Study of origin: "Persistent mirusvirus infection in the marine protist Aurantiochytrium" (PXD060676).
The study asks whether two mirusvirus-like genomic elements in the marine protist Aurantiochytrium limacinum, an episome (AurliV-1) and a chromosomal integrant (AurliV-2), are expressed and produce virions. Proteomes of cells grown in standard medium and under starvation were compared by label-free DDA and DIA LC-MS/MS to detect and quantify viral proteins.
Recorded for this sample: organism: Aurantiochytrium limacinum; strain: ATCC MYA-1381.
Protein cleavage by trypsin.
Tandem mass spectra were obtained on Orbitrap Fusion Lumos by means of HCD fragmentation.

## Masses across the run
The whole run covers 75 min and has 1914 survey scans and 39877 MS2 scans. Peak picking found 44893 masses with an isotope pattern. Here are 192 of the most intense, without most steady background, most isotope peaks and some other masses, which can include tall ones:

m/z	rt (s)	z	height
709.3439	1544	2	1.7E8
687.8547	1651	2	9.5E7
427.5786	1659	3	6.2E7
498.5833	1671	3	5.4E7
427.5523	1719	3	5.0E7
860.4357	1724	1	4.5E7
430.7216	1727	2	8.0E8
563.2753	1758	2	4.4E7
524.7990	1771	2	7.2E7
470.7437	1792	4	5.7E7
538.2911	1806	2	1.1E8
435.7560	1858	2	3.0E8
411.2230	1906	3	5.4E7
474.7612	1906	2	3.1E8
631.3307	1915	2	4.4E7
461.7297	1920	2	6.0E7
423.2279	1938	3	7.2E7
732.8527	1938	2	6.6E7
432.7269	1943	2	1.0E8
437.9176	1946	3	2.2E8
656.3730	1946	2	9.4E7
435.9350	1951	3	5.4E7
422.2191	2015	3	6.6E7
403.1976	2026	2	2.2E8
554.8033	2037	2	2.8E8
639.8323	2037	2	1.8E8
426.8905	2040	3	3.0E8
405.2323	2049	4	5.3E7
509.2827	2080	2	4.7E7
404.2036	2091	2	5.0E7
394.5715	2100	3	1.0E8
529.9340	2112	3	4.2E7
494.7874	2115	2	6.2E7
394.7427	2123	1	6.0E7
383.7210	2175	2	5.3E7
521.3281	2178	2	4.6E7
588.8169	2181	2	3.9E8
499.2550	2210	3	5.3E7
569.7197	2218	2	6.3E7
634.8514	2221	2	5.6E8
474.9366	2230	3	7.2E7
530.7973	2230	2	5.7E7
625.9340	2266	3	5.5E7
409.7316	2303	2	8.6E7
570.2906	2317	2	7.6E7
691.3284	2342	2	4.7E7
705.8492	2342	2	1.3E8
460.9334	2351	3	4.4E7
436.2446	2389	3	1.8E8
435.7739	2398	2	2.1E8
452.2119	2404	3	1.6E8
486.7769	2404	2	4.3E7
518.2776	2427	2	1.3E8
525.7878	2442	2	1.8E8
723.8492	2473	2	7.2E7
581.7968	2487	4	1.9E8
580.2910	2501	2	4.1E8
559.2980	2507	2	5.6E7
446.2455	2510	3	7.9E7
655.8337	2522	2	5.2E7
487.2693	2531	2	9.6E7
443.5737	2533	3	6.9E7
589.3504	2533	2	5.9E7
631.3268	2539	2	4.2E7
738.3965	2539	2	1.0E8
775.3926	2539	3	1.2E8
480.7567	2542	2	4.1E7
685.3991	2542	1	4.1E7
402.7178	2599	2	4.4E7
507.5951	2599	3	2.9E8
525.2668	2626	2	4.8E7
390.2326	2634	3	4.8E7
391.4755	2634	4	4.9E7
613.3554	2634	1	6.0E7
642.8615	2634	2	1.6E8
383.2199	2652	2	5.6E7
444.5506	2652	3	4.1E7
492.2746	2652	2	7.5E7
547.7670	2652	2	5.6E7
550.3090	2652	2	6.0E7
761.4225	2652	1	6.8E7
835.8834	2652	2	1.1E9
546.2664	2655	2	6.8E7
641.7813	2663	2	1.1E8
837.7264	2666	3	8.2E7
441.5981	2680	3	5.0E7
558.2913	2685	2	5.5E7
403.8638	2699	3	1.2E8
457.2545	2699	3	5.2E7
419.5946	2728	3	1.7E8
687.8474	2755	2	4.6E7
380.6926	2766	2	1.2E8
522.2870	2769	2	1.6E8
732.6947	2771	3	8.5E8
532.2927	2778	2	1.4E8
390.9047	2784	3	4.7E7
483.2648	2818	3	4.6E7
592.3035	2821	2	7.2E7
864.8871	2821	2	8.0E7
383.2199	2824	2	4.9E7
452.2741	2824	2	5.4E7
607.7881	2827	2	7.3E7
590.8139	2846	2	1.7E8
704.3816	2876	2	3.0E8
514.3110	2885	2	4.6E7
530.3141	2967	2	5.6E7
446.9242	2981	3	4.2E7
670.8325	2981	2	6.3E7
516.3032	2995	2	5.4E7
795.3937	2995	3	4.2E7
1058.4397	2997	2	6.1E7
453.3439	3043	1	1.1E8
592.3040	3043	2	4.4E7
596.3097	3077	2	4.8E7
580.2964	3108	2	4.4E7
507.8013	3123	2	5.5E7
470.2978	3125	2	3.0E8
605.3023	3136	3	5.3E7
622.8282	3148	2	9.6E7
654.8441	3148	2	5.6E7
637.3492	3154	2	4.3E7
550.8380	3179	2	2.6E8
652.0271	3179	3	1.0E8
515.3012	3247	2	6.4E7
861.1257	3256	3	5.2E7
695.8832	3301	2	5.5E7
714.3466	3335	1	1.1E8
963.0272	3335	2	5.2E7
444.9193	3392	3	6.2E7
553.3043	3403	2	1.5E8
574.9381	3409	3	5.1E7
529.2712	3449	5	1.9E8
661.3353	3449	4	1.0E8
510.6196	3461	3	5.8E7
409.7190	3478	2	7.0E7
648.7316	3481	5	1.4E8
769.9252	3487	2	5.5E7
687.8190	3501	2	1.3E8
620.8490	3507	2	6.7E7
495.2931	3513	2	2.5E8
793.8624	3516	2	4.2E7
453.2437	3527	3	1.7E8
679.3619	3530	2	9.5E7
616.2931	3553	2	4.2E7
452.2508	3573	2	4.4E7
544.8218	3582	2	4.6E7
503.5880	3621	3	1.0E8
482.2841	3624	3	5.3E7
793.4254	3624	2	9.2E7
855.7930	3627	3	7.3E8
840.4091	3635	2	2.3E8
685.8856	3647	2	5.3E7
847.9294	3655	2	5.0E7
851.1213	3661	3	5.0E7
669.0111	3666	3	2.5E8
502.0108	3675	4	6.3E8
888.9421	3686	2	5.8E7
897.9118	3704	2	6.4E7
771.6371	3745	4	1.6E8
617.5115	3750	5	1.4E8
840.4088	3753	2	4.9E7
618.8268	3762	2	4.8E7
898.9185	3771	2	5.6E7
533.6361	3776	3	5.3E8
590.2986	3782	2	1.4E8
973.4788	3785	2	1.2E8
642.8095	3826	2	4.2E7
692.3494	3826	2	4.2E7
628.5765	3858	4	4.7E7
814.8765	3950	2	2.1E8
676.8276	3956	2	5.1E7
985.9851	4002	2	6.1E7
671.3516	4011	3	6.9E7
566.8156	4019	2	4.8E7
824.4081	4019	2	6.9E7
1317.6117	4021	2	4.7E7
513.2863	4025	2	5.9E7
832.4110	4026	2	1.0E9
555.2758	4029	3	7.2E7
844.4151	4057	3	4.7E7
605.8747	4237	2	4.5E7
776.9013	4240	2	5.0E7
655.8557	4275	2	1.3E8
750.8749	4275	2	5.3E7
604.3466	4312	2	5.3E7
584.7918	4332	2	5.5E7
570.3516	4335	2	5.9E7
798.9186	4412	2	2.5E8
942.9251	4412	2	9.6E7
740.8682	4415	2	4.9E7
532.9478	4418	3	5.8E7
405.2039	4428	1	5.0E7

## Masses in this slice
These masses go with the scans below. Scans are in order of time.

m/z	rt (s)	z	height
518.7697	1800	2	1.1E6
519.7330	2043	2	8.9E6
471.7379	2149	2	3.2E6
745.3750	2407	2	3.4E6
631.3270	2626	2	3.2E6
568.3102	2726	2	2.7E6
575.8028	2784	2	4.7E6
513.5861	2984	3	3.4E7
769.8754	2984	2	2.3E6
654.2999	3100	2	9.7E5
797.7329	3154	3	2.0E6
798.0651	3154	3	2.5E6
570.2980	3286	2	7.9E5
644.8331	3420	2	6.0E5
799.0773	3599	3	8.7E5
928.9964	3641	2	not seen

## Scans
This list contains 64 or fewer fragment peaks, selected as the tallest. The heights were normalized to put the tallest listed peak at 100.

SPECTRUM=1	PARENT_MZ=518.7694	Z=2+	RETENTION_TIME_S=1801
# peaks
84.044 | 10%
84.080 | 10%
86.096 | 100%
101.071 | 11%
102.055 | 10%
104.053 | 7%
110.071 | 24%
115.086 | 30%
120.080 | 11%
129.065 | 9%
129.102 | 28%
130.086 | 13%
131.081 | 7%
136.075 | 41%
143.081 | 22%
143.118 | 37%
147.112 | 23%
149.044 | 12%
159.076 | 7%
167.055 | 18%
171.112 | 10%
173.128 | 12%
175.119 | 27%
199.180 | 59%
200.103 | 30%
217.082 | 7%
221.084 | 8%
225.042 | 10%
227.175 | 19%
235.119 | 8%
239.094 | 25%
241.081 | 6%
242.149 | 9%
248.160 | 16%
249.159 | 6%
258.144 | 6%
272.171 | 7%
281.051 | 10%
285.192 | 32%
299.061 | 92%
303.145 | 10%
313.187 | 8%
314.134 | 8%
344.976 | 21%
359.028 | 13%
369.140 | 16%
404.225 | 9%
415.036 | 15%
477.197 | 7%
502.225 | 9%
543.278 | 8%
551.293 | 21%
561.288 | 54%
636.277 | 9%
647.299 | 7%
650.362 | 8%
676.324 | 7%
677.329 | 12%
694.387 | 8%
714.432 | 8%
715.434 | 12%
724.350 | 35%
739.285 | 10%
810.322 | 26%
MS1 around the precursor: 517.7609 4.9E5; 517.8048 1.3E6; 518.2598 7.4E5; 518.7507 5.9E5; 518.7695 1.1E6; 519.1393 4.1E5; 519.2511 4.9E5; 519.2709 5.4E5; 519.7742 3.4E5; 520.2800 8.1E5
Assignment: AAGIYPTDTK
Match confidence: more likely than not
Could also be: QAIYPTSEK, less likely
The fragments do not clearly separate these candidates.
Peak assignments, taking the likeliest candidate: 147.112 (y1+), 248.160 (y2+), 561.288 (y5+), 724.350 (y6+), 143.081 (b2+), 200.103 (b3+), 313.187 (b4+), 129.102 (y1-H2O+), 130.086 (y1-NH3+), 543.278 (y5-H2O+), 115.086 (a2+), 285.192 (a4+), 242.149 (AGI internal), 314.134 (PTD internal), 477.197 (YPTD internal), 84.080 (immonium K-NH3), 86.096 (immonium L/I), 136.075 (immonium Y)

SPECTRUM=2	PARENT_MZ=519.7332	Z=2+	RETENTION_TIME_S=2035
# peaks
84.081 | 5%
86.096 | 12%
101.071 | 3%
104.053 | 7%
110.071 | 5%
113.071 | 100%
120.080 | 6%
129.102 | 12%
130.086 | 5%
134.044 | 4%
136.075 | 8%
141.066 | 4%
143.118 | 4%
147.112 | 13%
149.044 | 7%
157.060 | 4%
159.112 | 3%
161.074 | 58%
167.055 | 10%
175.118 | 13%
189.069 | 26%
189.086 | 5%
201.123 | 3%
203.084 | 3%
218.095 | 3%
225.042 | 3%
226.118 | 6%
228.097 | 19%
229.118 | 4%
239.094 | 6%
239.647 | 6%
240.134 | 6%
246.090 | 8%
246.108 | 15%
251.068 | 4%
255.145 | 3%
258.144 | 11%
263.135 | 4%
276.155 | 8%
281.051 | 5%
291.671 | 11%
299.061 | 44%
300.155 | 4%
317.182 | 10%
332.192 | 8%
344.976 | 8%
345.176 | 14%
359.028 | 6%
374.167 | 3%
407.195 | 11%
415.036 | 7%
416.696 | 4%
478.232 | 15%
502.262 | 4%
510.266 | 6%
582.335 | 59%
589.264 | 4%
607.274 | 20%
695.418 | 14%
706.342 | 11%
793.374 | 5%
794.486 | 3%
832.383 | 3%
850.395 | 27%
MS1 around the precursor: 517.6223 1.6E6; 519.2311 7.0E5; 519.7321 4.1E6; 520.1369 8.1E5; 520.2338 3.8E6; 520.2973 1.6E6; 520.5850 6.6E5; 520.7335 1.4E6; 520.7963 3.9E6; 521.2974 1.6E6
Assignment: GMGSVEAMEK
Match confidence: almost certain
Could also be: nothing close
Peak assignments: 147.112 (y1+), 276.155 (y2+), 407.195 (y3+), 478.232 (y4+), 607.274 (y5+), 706.342 (y6+), 793.374 (y7+), 850.395 (y8+), 189.069 (b2+), 246.090 (b3+), 129.102 (y1-H2O+), 130.086 (y1-NH3+), 258.144 (y2-H2O+), 589.264 (y5-H2O+), 832.383 (y8-H2O+), 416.696 (y8-H2O++), 161.074 (a2+), 218.095 (a3+), 300.155 (VEA internal), 84.081 (immonium K-NH3), 104.053 (immonium M)

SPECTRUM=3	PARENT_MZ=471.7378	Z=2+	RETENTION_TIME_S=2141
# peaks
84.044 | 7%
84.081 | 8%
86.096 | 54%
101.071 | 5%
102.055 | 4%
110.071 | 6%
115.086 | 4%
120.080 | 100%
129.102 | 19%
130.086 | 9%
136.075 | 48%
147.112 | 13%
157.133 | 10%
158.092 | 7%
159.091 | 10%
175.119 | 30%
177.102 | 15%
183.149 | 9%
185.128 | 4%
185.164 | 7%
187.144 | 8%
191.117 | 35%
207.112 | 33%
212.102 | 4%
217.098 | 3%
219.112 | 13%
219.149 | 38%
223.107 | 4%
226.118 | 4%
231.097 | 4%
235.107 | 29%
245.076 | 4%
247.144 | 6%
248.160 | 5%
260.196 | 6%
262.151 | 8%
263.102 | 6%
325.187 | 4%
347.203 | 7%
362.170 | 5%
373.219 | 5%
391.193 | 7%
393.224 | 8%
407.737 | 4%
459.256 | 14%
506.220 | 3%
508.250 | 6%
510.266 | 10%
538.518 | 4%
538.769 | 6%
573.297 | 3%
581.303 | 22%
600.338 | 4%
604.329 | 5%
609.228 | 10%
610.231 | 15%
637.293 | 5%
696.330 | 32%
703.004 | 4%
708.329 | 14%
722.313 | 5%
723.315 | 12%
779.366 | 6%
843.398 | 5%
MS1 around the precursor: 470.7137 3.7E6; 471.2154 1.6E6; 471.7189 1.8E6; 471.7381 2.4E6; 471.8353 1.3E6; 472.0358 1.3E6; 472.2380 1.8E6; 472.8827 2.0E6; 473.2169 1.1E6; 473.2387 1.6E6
Assignment: VFDAYATR
Match confidence: almost certain
Could also be: nothing close
Peak assignments: 175.119 (y1+), 347.203 (y3+), 510.266 (y4+), 581.303 (y5+), 696.330 (y6+), 843.398 (y7+), 247.144 (b2+), 362.170 (b3+), 158.092 (y1-NH3+), 219.149 (a2+), 120.080 (immonium F), 136.075 (immonium Y)

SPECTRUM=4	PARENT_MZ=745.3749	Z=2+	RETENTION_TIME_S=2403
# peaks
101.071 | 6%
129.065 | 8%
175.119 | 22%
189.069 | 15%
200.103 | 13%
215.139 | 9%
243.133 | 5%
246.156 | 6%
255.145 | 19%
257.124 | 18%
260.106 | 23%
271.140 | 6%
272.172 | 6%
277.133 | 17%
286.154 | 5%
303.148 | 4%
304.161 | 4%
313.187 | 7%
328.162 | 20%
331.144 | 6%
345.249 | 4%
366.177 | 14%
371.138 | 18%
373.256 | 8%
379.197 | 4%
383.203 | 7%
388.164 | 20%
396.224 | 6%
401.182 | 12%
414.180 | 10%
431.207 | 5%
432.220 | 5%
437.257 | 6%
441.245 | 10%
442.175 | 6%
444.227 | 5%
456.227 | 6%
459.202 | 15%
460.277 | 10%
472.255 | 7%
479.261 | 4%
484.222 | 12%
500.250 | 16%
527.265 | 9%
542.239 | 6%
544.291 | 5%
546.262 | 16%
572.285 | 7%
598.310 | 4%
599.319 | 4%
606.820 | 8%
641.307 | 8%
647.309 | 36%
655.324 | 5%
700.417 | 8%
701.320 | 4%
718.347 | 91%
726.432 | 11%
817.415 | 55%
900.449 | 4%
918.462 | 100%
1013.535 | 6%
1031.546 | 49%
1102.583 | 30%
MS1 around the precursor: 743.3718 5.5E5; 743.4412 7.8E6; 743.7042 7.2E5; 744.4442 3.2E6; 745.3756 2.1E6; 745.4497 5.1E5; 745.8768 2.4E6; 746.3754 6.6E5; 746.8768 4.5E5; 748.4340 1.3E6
Assignment: MGAQALTVATNQER
Match confidence: almost certain
Could also be: nothing close
Peak assignments: 175.119 (y1+), 304.161 (y2+), 432.220 (y3+), 546.262 (y4+), 647.309 (y5+), 718.347 (y6+), 817.415 (y7+), 918.462 (y8+), 1031.546 (y9+), 1102.583 (y10+), 189.069 (b2+), 260.106 (b3+), 388.164 (b4+), 459.202 (b5+), 572.285 (b6+), 701.320 (y6-NH3+), 900.449 (y8-H2O+), 1013.535 (y9-H2O+), 606.820 (y11-H2O++), 371.138 (b4-NH3+), 442.175 (b5-NH3+), 655.324 (b7-H2O+), 431.207 (a5+), 544.291 (a6+), 129.065 (GA internal), 200.103 (AQ internal), 215.139 (LT internal), 257.124 (GAQ internal), 271.140 (AQA internal), 313.187 (QAL internal), 328.162 (GAQA internal), 101.071 (immonium Q)

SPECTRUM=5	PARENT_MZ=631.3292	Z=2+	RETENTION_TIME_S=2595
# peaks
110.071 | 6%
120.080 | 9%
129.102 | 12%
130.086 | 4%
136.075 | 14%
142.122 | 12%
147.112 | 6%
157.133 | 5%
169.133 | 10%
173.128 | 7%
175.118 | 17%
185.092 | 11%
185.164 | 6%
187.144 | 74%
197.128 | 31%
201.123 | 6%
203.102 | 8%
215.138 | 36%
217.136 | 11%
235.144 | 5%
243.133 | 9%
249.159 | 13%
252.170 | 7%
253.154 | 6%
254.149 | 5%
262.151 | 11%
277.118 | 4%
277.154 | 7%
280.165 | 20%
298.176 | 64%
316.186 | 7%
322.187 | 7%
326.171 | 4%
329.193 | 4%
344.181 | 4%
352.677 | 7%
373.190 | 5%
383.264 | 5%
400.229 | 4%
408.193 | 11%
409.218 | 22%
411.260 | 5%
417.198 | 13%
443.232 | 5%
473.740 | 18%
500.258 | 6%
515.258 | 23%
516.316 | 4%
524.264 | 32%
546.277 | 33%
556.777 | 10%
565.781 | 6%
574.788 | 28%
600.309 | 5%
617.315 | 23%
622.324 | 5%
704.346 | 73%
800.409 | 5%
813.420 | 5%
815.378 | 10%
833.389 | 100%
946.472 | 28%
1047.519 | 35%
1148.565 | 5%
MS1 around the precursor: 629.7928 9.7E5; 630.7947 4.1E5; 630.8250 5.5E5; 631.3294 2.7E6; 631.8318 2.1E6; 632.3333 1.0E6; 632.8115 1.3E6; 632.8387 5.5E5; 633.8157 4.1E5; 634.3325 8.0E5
Assignment: ITTIESAHSFR
Match confidence: almost certain
Could also be: nothing close
Peak assignments: 175.118 (y1+), 322.187 (y2+), 409.218 (y3+), 546.277 (y4+), 617.315 (y5+), 704.346 (y6+), 352.677 (y6++), 833.389 (y7+), 417.198 (y7++), 946.472 (y8+), 473.740 (y8++), 1047.519 (y9+), 524.264 (y9++), 1148.565 (y10+), 574.788 (y10++), 215.138 (b2+), 316.186 (b3+), 815.378 (y7-H2O+), 408.193 (y7-H2O++), 515.258 (y9-H2O++), 565.781 (y10-H2O++), 197.128 (b2-H2O+), 298.176 (b3-H2O+), 411.260 (b4-H2O+), 187.144 (a2+), 622.324 (precursor-H2O++), 185.092 (TT-H2O internal), 203.102 (TT internal), 243.133 (IE internal), 326.171 (TIE-H2O internal), 344.181 (TIE internal), 110.071 (immonium H), 120.080 (immonium F)

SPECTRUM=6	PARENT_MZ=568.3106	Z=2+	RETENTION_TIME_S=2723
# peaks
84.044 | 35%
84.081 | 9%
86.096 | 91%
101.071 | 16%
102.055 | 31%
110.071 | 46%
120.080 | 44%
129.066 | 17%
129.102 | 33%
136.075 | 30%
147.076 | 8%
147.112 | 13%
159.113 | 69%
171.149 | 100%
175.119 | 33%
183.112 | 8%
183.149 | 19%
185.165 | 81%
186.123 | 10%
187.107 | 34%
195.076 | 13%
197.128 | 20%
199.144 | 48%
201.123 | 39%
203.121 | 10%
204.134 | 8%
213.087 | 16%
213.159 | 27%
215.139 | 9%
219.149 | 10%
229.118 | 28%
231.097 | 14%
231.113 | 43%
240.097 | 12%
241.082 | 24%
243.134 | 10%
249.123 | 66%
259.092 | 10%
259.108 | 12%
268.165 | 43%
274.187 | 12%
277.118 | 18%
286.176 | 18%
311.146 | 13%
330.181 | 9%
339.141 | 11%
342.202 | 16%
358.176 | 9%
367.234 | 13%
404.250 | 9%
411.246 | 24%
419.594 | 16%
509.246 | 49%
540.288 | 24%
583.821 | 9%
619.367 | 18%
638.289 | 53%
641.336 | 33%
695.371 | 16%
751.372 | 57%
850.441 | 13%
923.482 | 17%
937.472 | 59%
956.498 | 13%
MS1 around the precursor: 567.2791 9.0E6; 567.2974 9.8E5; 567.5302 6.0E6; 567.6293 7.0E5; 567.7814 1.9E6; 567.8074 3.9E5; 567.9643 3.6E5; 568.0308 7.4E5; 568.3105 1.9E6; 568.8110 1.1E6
Assignment: VVSVLEGGYGR
Match confidence: highly likely
Could also be: nothing close
Peak assignments: 175.119 (y1+), 509.246 (y5+), 638.289 (y6+), 751.372 (y7+), 850.441 (y8+), 937.472 (y9+), 199.144 (b2+), 286.176 (b3+), 268.165 (b3-H2O+), 367.234 (b4-H2O+), 171.149 (a2+), 342.202 (VLE internal), 84.044 (immonium E-H2O), 86.096 (immonium L/I), 102.055 (immonium E), 136.075 (immonium Y)

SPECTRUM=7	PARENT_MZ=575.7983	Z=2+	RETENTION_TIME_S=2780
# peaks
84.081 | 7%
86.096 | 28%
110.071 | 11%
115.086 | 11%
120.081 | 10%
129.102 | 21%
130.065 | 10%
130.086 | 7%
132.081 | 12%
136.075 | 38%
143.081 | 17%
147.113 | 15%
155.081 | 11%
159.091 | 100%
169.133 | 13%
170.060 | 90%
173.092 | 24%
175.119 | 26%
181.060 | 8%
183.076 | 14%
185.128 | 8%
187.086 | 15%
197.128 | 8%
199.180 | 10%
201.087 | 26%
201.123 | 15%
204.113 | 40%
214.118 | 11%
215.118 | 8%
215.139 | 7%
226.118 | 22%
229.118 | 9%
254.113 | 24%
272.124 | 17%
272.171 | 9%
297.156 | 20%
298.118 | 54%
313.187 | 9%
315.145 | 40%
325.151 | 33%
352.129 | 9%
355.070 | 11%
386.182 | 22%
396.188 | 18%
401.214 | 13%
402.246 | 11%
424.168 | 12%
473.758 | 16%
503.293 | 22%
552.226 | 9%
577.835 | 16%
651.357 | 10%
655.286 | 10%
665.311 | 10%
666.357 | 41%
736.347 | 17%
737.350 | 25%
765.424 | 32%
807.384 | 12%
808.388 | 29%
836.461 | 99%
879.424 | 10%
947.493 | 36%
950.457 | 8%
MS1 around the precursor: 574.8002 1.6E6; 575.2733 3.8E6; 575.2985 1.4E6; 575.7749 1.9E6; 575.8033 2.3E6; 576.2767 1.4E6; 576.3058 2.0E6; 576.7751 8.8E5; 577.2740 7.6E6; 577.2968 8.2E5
Assignment: WQAVYTAGVR
Match confidence: highly likely
Could also be: nothing close
Peak assignments: 175.119 (y1+), 402.246 (y4+), 503.293 (y5+), 666.357 (y6+), 765.424 (y7+), 836.461 (y8+), 315.145 (b2+), 386.182 (b3+), 947.493 (y9-NH3+), 473.758 (y9-H2O++), 298.118 (b2-NH3+), 136.075 (immonium Y), 159.091 (immonium W)

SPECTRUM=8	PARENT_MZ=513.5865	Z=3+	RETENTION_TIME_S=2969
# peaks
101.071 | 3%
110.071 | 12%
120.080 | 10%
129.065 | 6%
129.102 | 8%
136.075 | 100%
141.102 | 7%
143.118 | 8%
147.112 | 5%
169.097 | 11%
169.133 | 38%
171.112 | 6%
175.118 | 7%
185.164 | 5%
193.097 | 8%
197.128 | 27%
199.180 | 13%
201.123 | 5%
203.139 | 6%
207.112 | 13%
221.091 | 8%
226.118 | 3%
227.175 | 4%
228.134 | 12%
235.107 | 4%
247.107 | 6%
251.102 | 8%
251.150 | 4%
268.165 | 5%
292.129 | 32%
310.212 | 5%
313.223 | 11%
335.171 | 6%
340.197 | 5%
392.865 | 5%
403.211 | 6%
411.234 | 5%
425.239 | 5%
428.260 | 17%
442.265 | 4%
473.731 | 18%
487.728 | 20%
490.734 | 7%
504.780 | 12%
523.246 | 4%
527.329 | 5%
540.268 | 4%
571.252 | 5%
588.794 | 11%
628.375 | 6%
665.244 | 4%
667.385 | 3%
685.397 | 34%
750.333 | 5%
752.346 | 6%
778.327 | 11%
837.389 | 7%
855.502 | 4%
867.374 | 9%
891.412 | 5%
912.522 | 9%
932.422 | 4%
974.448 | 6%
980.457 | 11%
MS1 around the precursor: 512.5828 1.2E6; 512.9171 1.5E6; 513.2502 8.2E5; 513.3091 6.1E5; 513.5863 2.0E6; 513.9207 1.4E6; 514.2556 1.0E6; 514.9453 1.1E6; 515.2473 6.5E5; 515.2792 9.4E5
Assignment: AGYAPVLDCHTAHIA
Match confidence: almost certain
Could also be: nothing close
Peak assignments: 203.139 (y2+), 340.197 (y3+), 411.234 (y4+), 752.346 (y7+), 867.374 (y8+), 980.457 (y9+), 490.734 (y9++), 540.268 (y10++), 588.794 (y11++), 129.065 (b2+), 292.129 (b3+), 101.071 (a2+), 268.165 (APV internal), 310.212 (PVL internal), 425.239 (PVLD internal), 110.071 (immonium H), 136.075 (immonium Y)

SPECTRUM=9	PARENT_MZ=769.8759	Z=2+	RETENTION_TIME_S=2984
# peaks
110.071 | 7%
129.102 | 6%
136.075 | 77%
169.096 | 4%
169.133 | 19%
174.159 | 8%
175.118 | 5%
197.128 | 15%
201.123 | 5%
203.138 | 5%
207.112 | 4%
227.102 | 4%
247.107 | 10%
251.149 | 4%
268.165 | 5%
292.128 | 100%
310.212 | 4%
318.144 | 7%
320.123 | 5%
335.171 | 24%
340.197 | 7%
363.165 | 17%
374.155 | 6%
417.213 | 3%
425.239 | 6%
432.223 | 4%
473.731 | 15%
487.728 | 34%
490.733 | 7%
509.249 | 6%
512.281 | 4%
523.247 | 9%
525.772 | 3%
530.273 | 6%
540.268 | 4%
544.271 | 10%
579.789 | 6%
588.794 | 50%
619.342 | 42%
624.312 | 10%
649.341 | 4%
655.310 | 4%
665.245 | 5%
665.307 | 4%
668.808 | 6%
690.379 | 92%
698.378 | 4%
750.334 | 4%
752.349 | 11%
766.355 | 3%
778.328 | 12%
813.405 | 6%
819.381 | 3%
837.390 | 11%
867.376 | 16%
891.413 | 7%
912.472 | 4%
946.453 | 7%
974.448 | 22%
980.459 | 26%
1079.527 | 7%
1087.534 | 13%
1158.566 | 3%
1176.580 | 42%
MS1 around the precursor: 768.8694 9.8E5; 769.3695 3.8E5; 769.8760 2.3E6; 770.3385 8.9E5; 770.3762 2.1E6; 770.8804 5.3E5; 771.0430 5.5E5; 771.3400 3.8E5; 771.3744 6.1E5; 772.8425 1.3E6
The same neutral mass as scan 8, in a different charge state and at about the same time. Recurring here: scan 8's y2+, y3+, y7+, y8+, y9+, y9++, y10++ and y11++.
Assignment: AGYAPVLDCHTAHIA
Match confidence: almost certain
Could also be: nothing close
Peak assignments: 203.138 (y2+), 340.197 (y3+), 512.281 (y5+), 649.341 (y6+), 752.349 (y7+), 867.376 (y8+), 980.459 (y9+), 490.733 (y9++), 1079.527 (y10+), 540.268 (y10++), 1176.580 (y11+), 588.794 (y11++), 624.312 (y12++), 292.128 (b3+), 363.165 (b4+), 668.808 (b13++), 1158.566 (y11-H2O+), 579.789 (y11-H2O++), 335.171 (a4+), 169.096 (AP internal), 169.133 (PV-CO internal), 197.128 (PV internal), 251.149 (HI internal), 268.165 (APV internal), 310.212 (PVL internal), 425.239 (PVLD internal), 665.307 (PVLDCH internal), 110.071 (immonium H), 136.075 (immonium Y)

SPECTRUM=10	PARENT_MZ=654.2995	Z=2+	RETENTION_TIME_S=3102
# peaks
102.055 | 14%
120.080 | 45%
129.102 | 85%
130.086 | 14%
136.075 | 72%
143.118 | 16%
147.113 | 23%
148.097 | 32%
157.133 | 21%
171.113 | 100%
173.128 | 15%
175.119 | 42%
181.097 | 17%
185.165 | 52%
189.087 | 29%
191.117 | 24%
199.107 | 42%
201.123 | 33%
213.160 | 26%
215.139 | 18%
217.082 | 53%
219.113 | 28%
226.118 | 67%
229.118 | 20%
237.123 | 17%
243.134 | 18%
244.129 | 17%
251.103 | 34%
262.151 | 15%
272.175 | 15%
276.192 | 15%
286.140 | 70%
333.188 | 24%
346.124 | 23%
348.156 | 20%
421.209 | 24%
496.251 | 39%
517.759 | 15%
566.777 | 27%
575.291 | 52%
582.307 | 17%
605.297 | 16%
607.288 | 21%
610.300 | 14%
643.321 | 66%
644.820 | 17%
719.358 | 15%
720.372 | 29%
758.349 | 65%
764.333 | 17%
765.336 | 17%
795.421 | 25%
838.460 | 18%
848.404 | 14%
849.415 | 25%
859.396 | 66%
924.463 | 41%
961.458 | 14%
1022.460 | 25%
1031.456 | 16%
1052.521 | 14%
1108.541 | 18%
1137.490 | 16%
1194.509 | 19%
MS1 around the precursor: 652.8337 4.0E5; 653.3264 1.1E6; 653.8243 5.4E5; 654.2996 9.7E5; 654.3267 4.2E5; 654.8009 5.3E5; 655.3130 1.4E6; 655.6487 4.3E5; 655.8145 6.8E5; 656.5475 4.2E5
Assignment: IGDYTDFYASR
Match confidence: almost certain
Could also be: nothing close
Peak assignments: 175.119 (y1+), 262.151 (y2+), 333.188 (y3+), 496.251 (y4+), 643.321 (y5+), 758.349 (y6+), 859.396 (y7+), 1022.460 (y8+), 1137.490 (y9+), 1194.509 (y10+), 171.113 (b2+), 286.140 (b3+), 143.118 (a2+), 120.080 (immonium F), 136.075 (immonium Y)

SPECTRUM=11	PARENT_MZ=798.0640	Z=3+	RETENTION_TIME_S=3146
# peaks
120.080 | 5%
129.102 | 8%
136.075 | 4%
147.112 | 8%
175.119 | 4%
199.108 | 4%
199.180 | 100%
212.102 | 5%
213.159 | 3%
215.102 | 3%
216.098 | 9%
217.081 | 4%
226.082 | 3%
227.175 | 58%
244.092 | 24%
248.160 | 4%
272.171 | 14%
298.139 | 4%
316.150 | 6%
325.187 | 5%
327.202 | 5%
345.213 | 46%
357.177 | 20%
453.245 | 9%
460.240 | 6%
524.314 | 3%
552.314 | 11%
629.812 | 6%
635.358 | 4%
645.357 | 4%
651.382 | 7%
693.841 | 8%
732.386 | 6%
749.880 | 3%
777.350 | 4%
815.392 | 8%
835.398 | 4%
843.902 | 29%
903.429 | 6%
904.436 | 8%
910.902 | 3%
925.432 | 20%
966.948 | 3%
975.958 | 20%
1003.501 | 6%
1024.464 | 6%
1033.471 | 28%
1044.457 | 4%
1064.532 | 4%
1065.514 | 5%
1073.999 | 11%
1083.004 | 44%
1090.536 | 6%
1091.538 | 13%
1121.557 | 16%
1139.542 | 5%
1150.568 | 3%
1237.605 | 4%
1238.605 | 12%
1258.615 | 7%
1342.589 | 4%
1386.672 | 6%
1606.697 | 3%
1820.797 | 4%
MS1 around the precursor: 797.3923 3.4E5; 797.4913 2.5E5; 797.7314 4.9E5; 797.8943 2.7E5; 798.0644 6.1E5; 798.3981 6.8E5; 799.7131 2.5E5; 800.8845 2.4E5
Assignment: IIVDTYGGWGAHGGGAFSGKDPTK isolated at M+1
Match confidence: almost certain
Could also be: nothing close
Peak assignments: 147.112 (y1+), 248.160 (y2+), 345.213 (y3+), 460.240 (y4+), 645.357 (y6+), 732.386 (y7+), 1064.532 (y11+), 1121.557 (y12+), 1258.615 (y13+), 629.812 (y13++), 1386.672 (y15+), 693.841 (y15++), 815.392 (y17++), 843.902 (y18++), 925.432 (y19++), 975.958 (y20++), 1033.471 (y21++), 1083.004 (y22++), 1139.542 (y23++), 227.175 (b2+), 129.102 (y1-H2O+), 327.202 (y3-H2O+), 966.948 (y20-H2O++), 1024.464 (y21-H2O++), 1073.999 (y22-H2O++), 199.180 (a2+), 199.108 (PT internal), 213.159 (IV internal), 215.102 (VD internal), 217.081 (DT internal), 298.139 (VDT-H2O internal), 316.150 (VDT internal), 120.080 (immonium F), 136.075 (immonium Y)

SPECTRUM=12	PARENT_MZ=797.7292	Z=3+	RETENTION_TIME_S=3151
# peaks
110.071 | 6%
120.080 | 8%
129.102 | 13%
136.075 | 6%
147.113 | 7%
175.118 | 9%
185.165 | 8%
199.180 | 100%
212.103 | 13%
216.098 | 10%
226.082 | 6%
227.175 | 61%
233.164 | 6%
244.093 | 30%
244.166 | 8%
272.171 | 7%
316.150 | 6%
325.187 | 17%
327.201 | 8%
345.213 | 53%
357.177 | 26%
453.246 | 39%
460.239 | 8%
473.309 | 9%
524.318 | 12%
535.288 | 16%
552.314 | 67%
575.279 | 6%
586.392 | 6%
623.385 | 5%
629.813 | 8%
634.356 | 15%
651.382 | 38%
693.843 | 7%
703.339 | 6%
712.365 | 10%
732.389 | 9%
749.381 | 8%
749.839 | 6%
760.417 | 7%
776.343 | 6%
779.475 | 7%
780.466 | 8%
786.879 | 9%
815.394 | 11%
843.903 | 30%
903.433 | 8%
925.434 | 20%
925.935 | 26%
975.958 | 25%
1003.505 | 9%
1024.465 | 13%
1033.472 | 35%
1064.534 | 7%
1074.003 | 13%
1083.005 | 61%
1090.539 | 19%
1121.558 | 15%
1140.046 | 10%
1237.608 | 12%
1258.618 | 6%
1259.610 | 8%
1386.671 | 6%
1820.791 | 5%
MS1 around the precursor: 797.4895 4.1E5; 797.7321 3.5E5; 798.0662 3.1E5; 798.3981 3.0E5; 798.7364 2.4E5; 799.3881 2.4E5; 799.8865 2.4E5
Assignment: IIVDTYGGWGAHGGGAFSGKDPTK
Match confidence: almost certain
Could also be: nothing close
Peak assignments: 147.113 (y1+), 345.213 (y3+), 460.239 (y4+), 732.389 (y7+), 1064.534 (y11+), 1121.558 (y12+), 1258.618 (y13+), 629.813 (y13++), 1386.671 (y15+), 693.843 (y15++), 786.879 (y16++), 815.394 (y17++), 843.903 (y18++), 925.434 (y19++), 975.958 (y20++), 1033.472 (y21++), 1083.005 (y22++), 227.175 (b2+), 129.102 (y1-H2O+), 327.201 (y3-H2O+), 1024.465 (y21-H2O++), 1074.003 (y22-H2O++), 199.180 (a2+), 316.150 (VDT internal), 110.071 (immonium H), 120.080 (immonium F), 136.075 (immonium Y), 925.935 (y19++ M+1), 1259.610 (y13+ M+1)

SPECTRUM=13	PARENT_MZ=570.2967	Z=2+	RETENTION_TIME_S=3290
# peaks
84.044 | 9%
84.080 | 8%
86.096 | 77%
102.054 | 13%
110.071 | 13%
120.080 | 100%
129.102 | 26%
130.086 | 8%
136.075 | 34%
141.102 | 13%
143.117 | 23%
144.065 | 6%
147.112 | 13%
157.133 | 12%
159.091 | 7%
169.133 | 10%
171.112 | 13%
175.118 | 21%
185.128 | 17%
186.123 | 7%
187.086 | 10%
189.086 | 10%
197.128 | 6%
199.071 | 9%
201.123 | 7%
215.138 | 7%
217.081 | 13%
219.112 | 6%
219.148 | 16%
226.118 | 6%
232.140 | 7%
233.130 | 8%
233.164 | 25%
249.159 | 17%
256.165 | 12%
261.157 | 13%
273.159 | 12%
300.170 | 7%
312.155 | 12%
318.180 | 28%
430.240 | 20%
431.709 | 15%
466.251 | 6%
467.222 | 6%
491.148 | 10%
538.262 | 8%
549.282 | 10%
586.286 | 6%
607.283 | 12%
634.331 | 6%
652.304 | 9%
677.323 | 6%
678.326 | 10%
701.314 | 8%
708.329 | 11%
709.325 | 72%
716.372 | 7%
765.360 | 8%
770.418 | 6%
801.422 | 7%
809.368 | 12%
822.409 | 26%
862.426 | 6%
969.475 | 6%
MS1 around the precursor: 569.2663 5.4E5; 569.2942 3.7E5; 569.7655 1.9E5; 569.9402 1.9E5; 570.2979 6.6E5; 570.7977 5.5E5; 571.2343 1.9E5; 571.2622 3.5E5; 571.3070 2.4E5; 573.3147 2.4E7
Assignment: GLFLGNAYER
Match confidence: almost certain
Could also be: nothing close
Peak assignments: 175.118 (y1+), 467.222 (y3+), 538.262 (y4+), 652.304 (y5+), 709.325 (y6+), 822.409 (y7+), 969.475 (y8+), 171.112 (b2+), 318.180 (b3+), 300.170 (b3-H2O+), 143.117 (a2+), 233.164 (LF-CO internal), 261.157 (LF internal), 84.044 (immonium E-H2O), 86.096 (immonium L/I), 102.054 (immonium E), 120.080 (immonium F), 136.075 (immonium Y)

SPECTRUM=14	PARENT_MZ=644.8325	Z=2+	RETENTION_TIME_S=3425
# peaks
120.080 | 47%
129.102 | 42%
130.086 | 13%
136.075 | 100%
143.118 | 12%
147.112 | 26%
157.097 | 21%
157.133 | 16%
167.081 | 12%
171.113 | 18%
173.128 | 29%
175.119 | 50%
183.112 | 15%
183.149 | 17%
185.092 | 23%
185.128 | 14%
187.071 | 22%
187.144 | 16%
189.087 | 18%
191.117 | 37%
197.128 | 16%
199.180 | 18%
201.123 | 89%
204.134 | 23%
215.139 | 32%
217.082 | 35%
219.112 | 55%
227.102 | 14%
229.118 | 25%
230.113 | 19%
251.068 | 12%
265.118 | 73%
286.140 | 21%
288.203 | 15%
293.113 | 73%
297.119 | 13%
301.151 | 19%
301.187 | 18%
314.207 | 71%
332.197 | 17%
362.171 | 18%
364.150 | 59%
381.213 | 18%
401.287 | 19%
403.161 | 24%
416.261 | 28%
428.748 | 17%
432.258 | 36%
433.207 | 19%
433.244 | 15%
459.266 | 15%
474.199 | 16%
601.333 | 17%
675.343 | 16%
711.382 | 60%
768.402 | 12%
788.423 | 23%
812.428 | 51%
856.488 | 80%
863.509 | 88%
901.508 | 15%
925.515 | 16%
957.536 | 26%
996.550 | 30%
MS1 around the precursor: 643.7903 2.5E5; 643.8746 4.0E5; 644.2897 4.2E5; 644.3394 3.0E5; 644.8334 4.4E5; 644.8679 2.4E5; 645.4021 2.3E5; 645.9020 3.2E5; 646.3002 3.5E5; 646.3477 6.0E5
Assignment: YEAITPLYYR
Match confidence: almost certain
Could also be: nothing close
Peak assignments: 175.119 (y1+), 711.382 (y5+), 812.428 (y6+), 925.515 (y7+), 996.550 (y8+), 293.113 (b2+), 364.150 (b3+), 788.423 (b7+), 265.118 (a2+), 136.075 (immonium Y)

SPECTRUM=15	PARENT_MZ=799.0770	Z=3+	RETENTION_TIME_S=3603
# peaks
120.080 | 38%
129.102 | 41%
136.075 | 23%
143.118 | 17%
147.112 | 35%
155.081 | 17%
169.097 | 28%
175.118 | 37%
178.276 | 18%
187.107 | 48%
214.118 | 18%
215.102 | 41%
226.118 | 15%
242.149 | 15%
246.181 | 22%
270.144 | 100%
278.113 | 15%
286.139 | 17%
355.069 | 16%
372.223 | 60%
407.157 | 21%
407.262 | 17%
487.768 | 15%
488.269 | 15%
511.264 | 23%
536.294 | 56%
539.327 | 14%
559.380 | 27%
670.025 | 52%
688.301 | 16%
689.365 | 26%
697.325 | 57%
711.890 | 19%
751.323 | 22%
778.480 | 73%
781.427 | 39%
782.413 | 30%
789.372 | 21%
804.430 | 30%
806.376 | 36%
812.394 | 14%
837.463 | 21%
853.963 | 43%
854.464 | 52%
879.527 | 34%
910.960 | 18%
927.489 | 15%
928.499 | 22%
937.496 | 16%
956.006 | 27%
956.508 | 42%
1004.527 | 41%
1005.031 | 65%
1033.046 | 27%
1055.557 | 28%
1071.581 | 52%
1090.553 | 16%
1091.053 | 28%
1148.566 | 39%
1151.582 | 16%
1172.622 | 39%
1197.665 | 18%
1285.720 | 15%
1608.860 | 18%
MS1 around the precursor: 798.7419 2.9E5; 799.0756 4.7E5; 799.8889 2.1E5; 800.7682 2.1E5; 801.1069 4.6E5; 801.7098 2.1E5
Assignment: VDDGPGFVNAHITPHYDSLLVK isolated at M+1
Match confidence: almost certain
Could also be: nothing close
Peak assignments: 147.112 (y1+), 246.181 (y2+), 559.380 (y5+), 837.463 (y7+), 487.768 (y8++), 1071.581 (y9+), 536.294 (y9++), 1172.622 (y10+), 1285.720 (y11+), 711.890 (y12++), 804.430 (y14++), 853.963 (y15++), 927.489 (y16++), 956.006 (y17++), 1004.527 (y18++), 1033.046 (y19++), 1090.553 (y20++), 215.102 (b2+), 129.102 (y1-H2O+), 187.107 (a2+), 120.080 (immonium F), 136.075 (immonium Y), 488.269 (y8++ M+1), 854.464 (y15++ M+1), 956.508 (y17++ M+1), 1005.031 (y18++ M+1), 1091.053 (y20++ M+1)

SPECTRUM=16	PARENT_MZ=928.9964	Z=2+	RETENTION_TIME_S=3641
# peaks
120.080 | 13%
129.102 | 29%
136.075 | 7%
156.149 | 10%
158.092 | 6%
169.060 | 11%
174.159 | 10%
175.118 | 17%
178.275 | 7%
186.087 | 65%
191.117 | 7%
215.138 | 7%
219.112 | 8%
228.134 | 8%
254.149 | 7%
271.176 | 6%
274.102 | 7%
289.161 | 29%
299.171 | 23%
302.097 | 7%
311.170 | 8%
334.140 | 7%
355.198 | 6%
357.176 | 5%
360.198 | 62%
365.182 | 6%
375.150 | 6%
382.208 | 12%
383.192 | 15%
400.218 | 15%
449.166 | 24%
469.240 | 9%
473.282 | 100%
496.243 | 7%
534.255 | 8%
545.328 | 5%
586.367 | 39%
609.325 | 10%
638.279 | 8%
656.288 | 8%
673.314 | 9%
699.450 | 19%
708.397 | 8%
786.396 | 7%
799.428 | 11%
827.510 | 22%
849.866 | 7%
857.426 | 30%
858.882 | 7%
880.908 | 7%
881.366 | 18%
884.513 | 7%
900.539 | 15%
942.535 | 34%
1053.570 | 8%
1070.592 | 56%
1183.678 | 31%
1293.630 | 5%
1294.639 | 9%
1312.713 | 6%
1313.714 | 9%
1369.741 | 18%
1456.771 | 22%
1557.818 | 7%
Assignment: ANLTSGEIQDQLILANR isolated at M+1
Match confidence: almost certain
Could also be: nothing close
Peak assignments: 175.118 (y1+), 289.161 (y2+), 360.198 (y3+), 473.282 (y4+), 586.367 (y5+), 699.450 (y6+), 827.510 (y7+), 942.535 (y8+), 1070.592 (y9+), 1183.678 (y10+), 1312.713 (y11+), 1369.741 (y12+), 1456.771 (y13+), 1557.818 (y14+), 186.087 (b2+), 299.171 (b3+), 400.218 (b4+), 673.314 (b7+), 786.396 (b8+), 1053.570 (y9-NH3+), 169.060 (b2-NH3+), 382.208 (b4-H2O+), 383.192 (b4-NH3+), 469.240 (b5-H2O+), 656.288 (b7-NH3+), 158.092 (a2+), 271.176 (a3+), 215.138 (LT internal), 228.134 (NL internal), 274.102 (SGE internal), 357.176 (IQD internal), 375.150 (TSGE internal), 1313.714 (y11+ M+1)

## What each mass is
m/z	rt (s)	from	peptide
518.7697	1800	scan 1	AAGIYPTDTK (uncertain)
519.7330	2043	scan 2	GMGSVEAMEK
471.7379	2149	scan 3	VFDAYATR
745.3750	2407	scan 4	MGAQALTVATNQER
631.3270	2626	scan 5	ITTIESAHSFR
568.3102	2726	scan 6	VVSVLEGGYGR
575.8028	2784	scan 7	WQAVYTAGVR
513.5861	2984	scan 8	AGYAPVLDCHTAHIA
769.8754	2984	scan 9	AGYAPVLDCHTAHIA
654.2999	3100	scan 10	IGDYTDFYASR
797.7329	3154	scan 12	IIVDTYGGWGAHGGGAFSGKDPTK
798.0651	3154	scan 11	IIVDTYGGWGAHGGGAFSGKDPTK isolated at M+1
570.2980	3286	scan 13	GLFLGNAYER
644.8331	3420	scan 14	YEAITPLYYR
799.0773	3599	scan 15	VDDGPGFVNAHITPHYDSLLVK isolated at M+1
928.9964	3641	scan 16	ANLTSGEIQDQLILANR isolated at M+1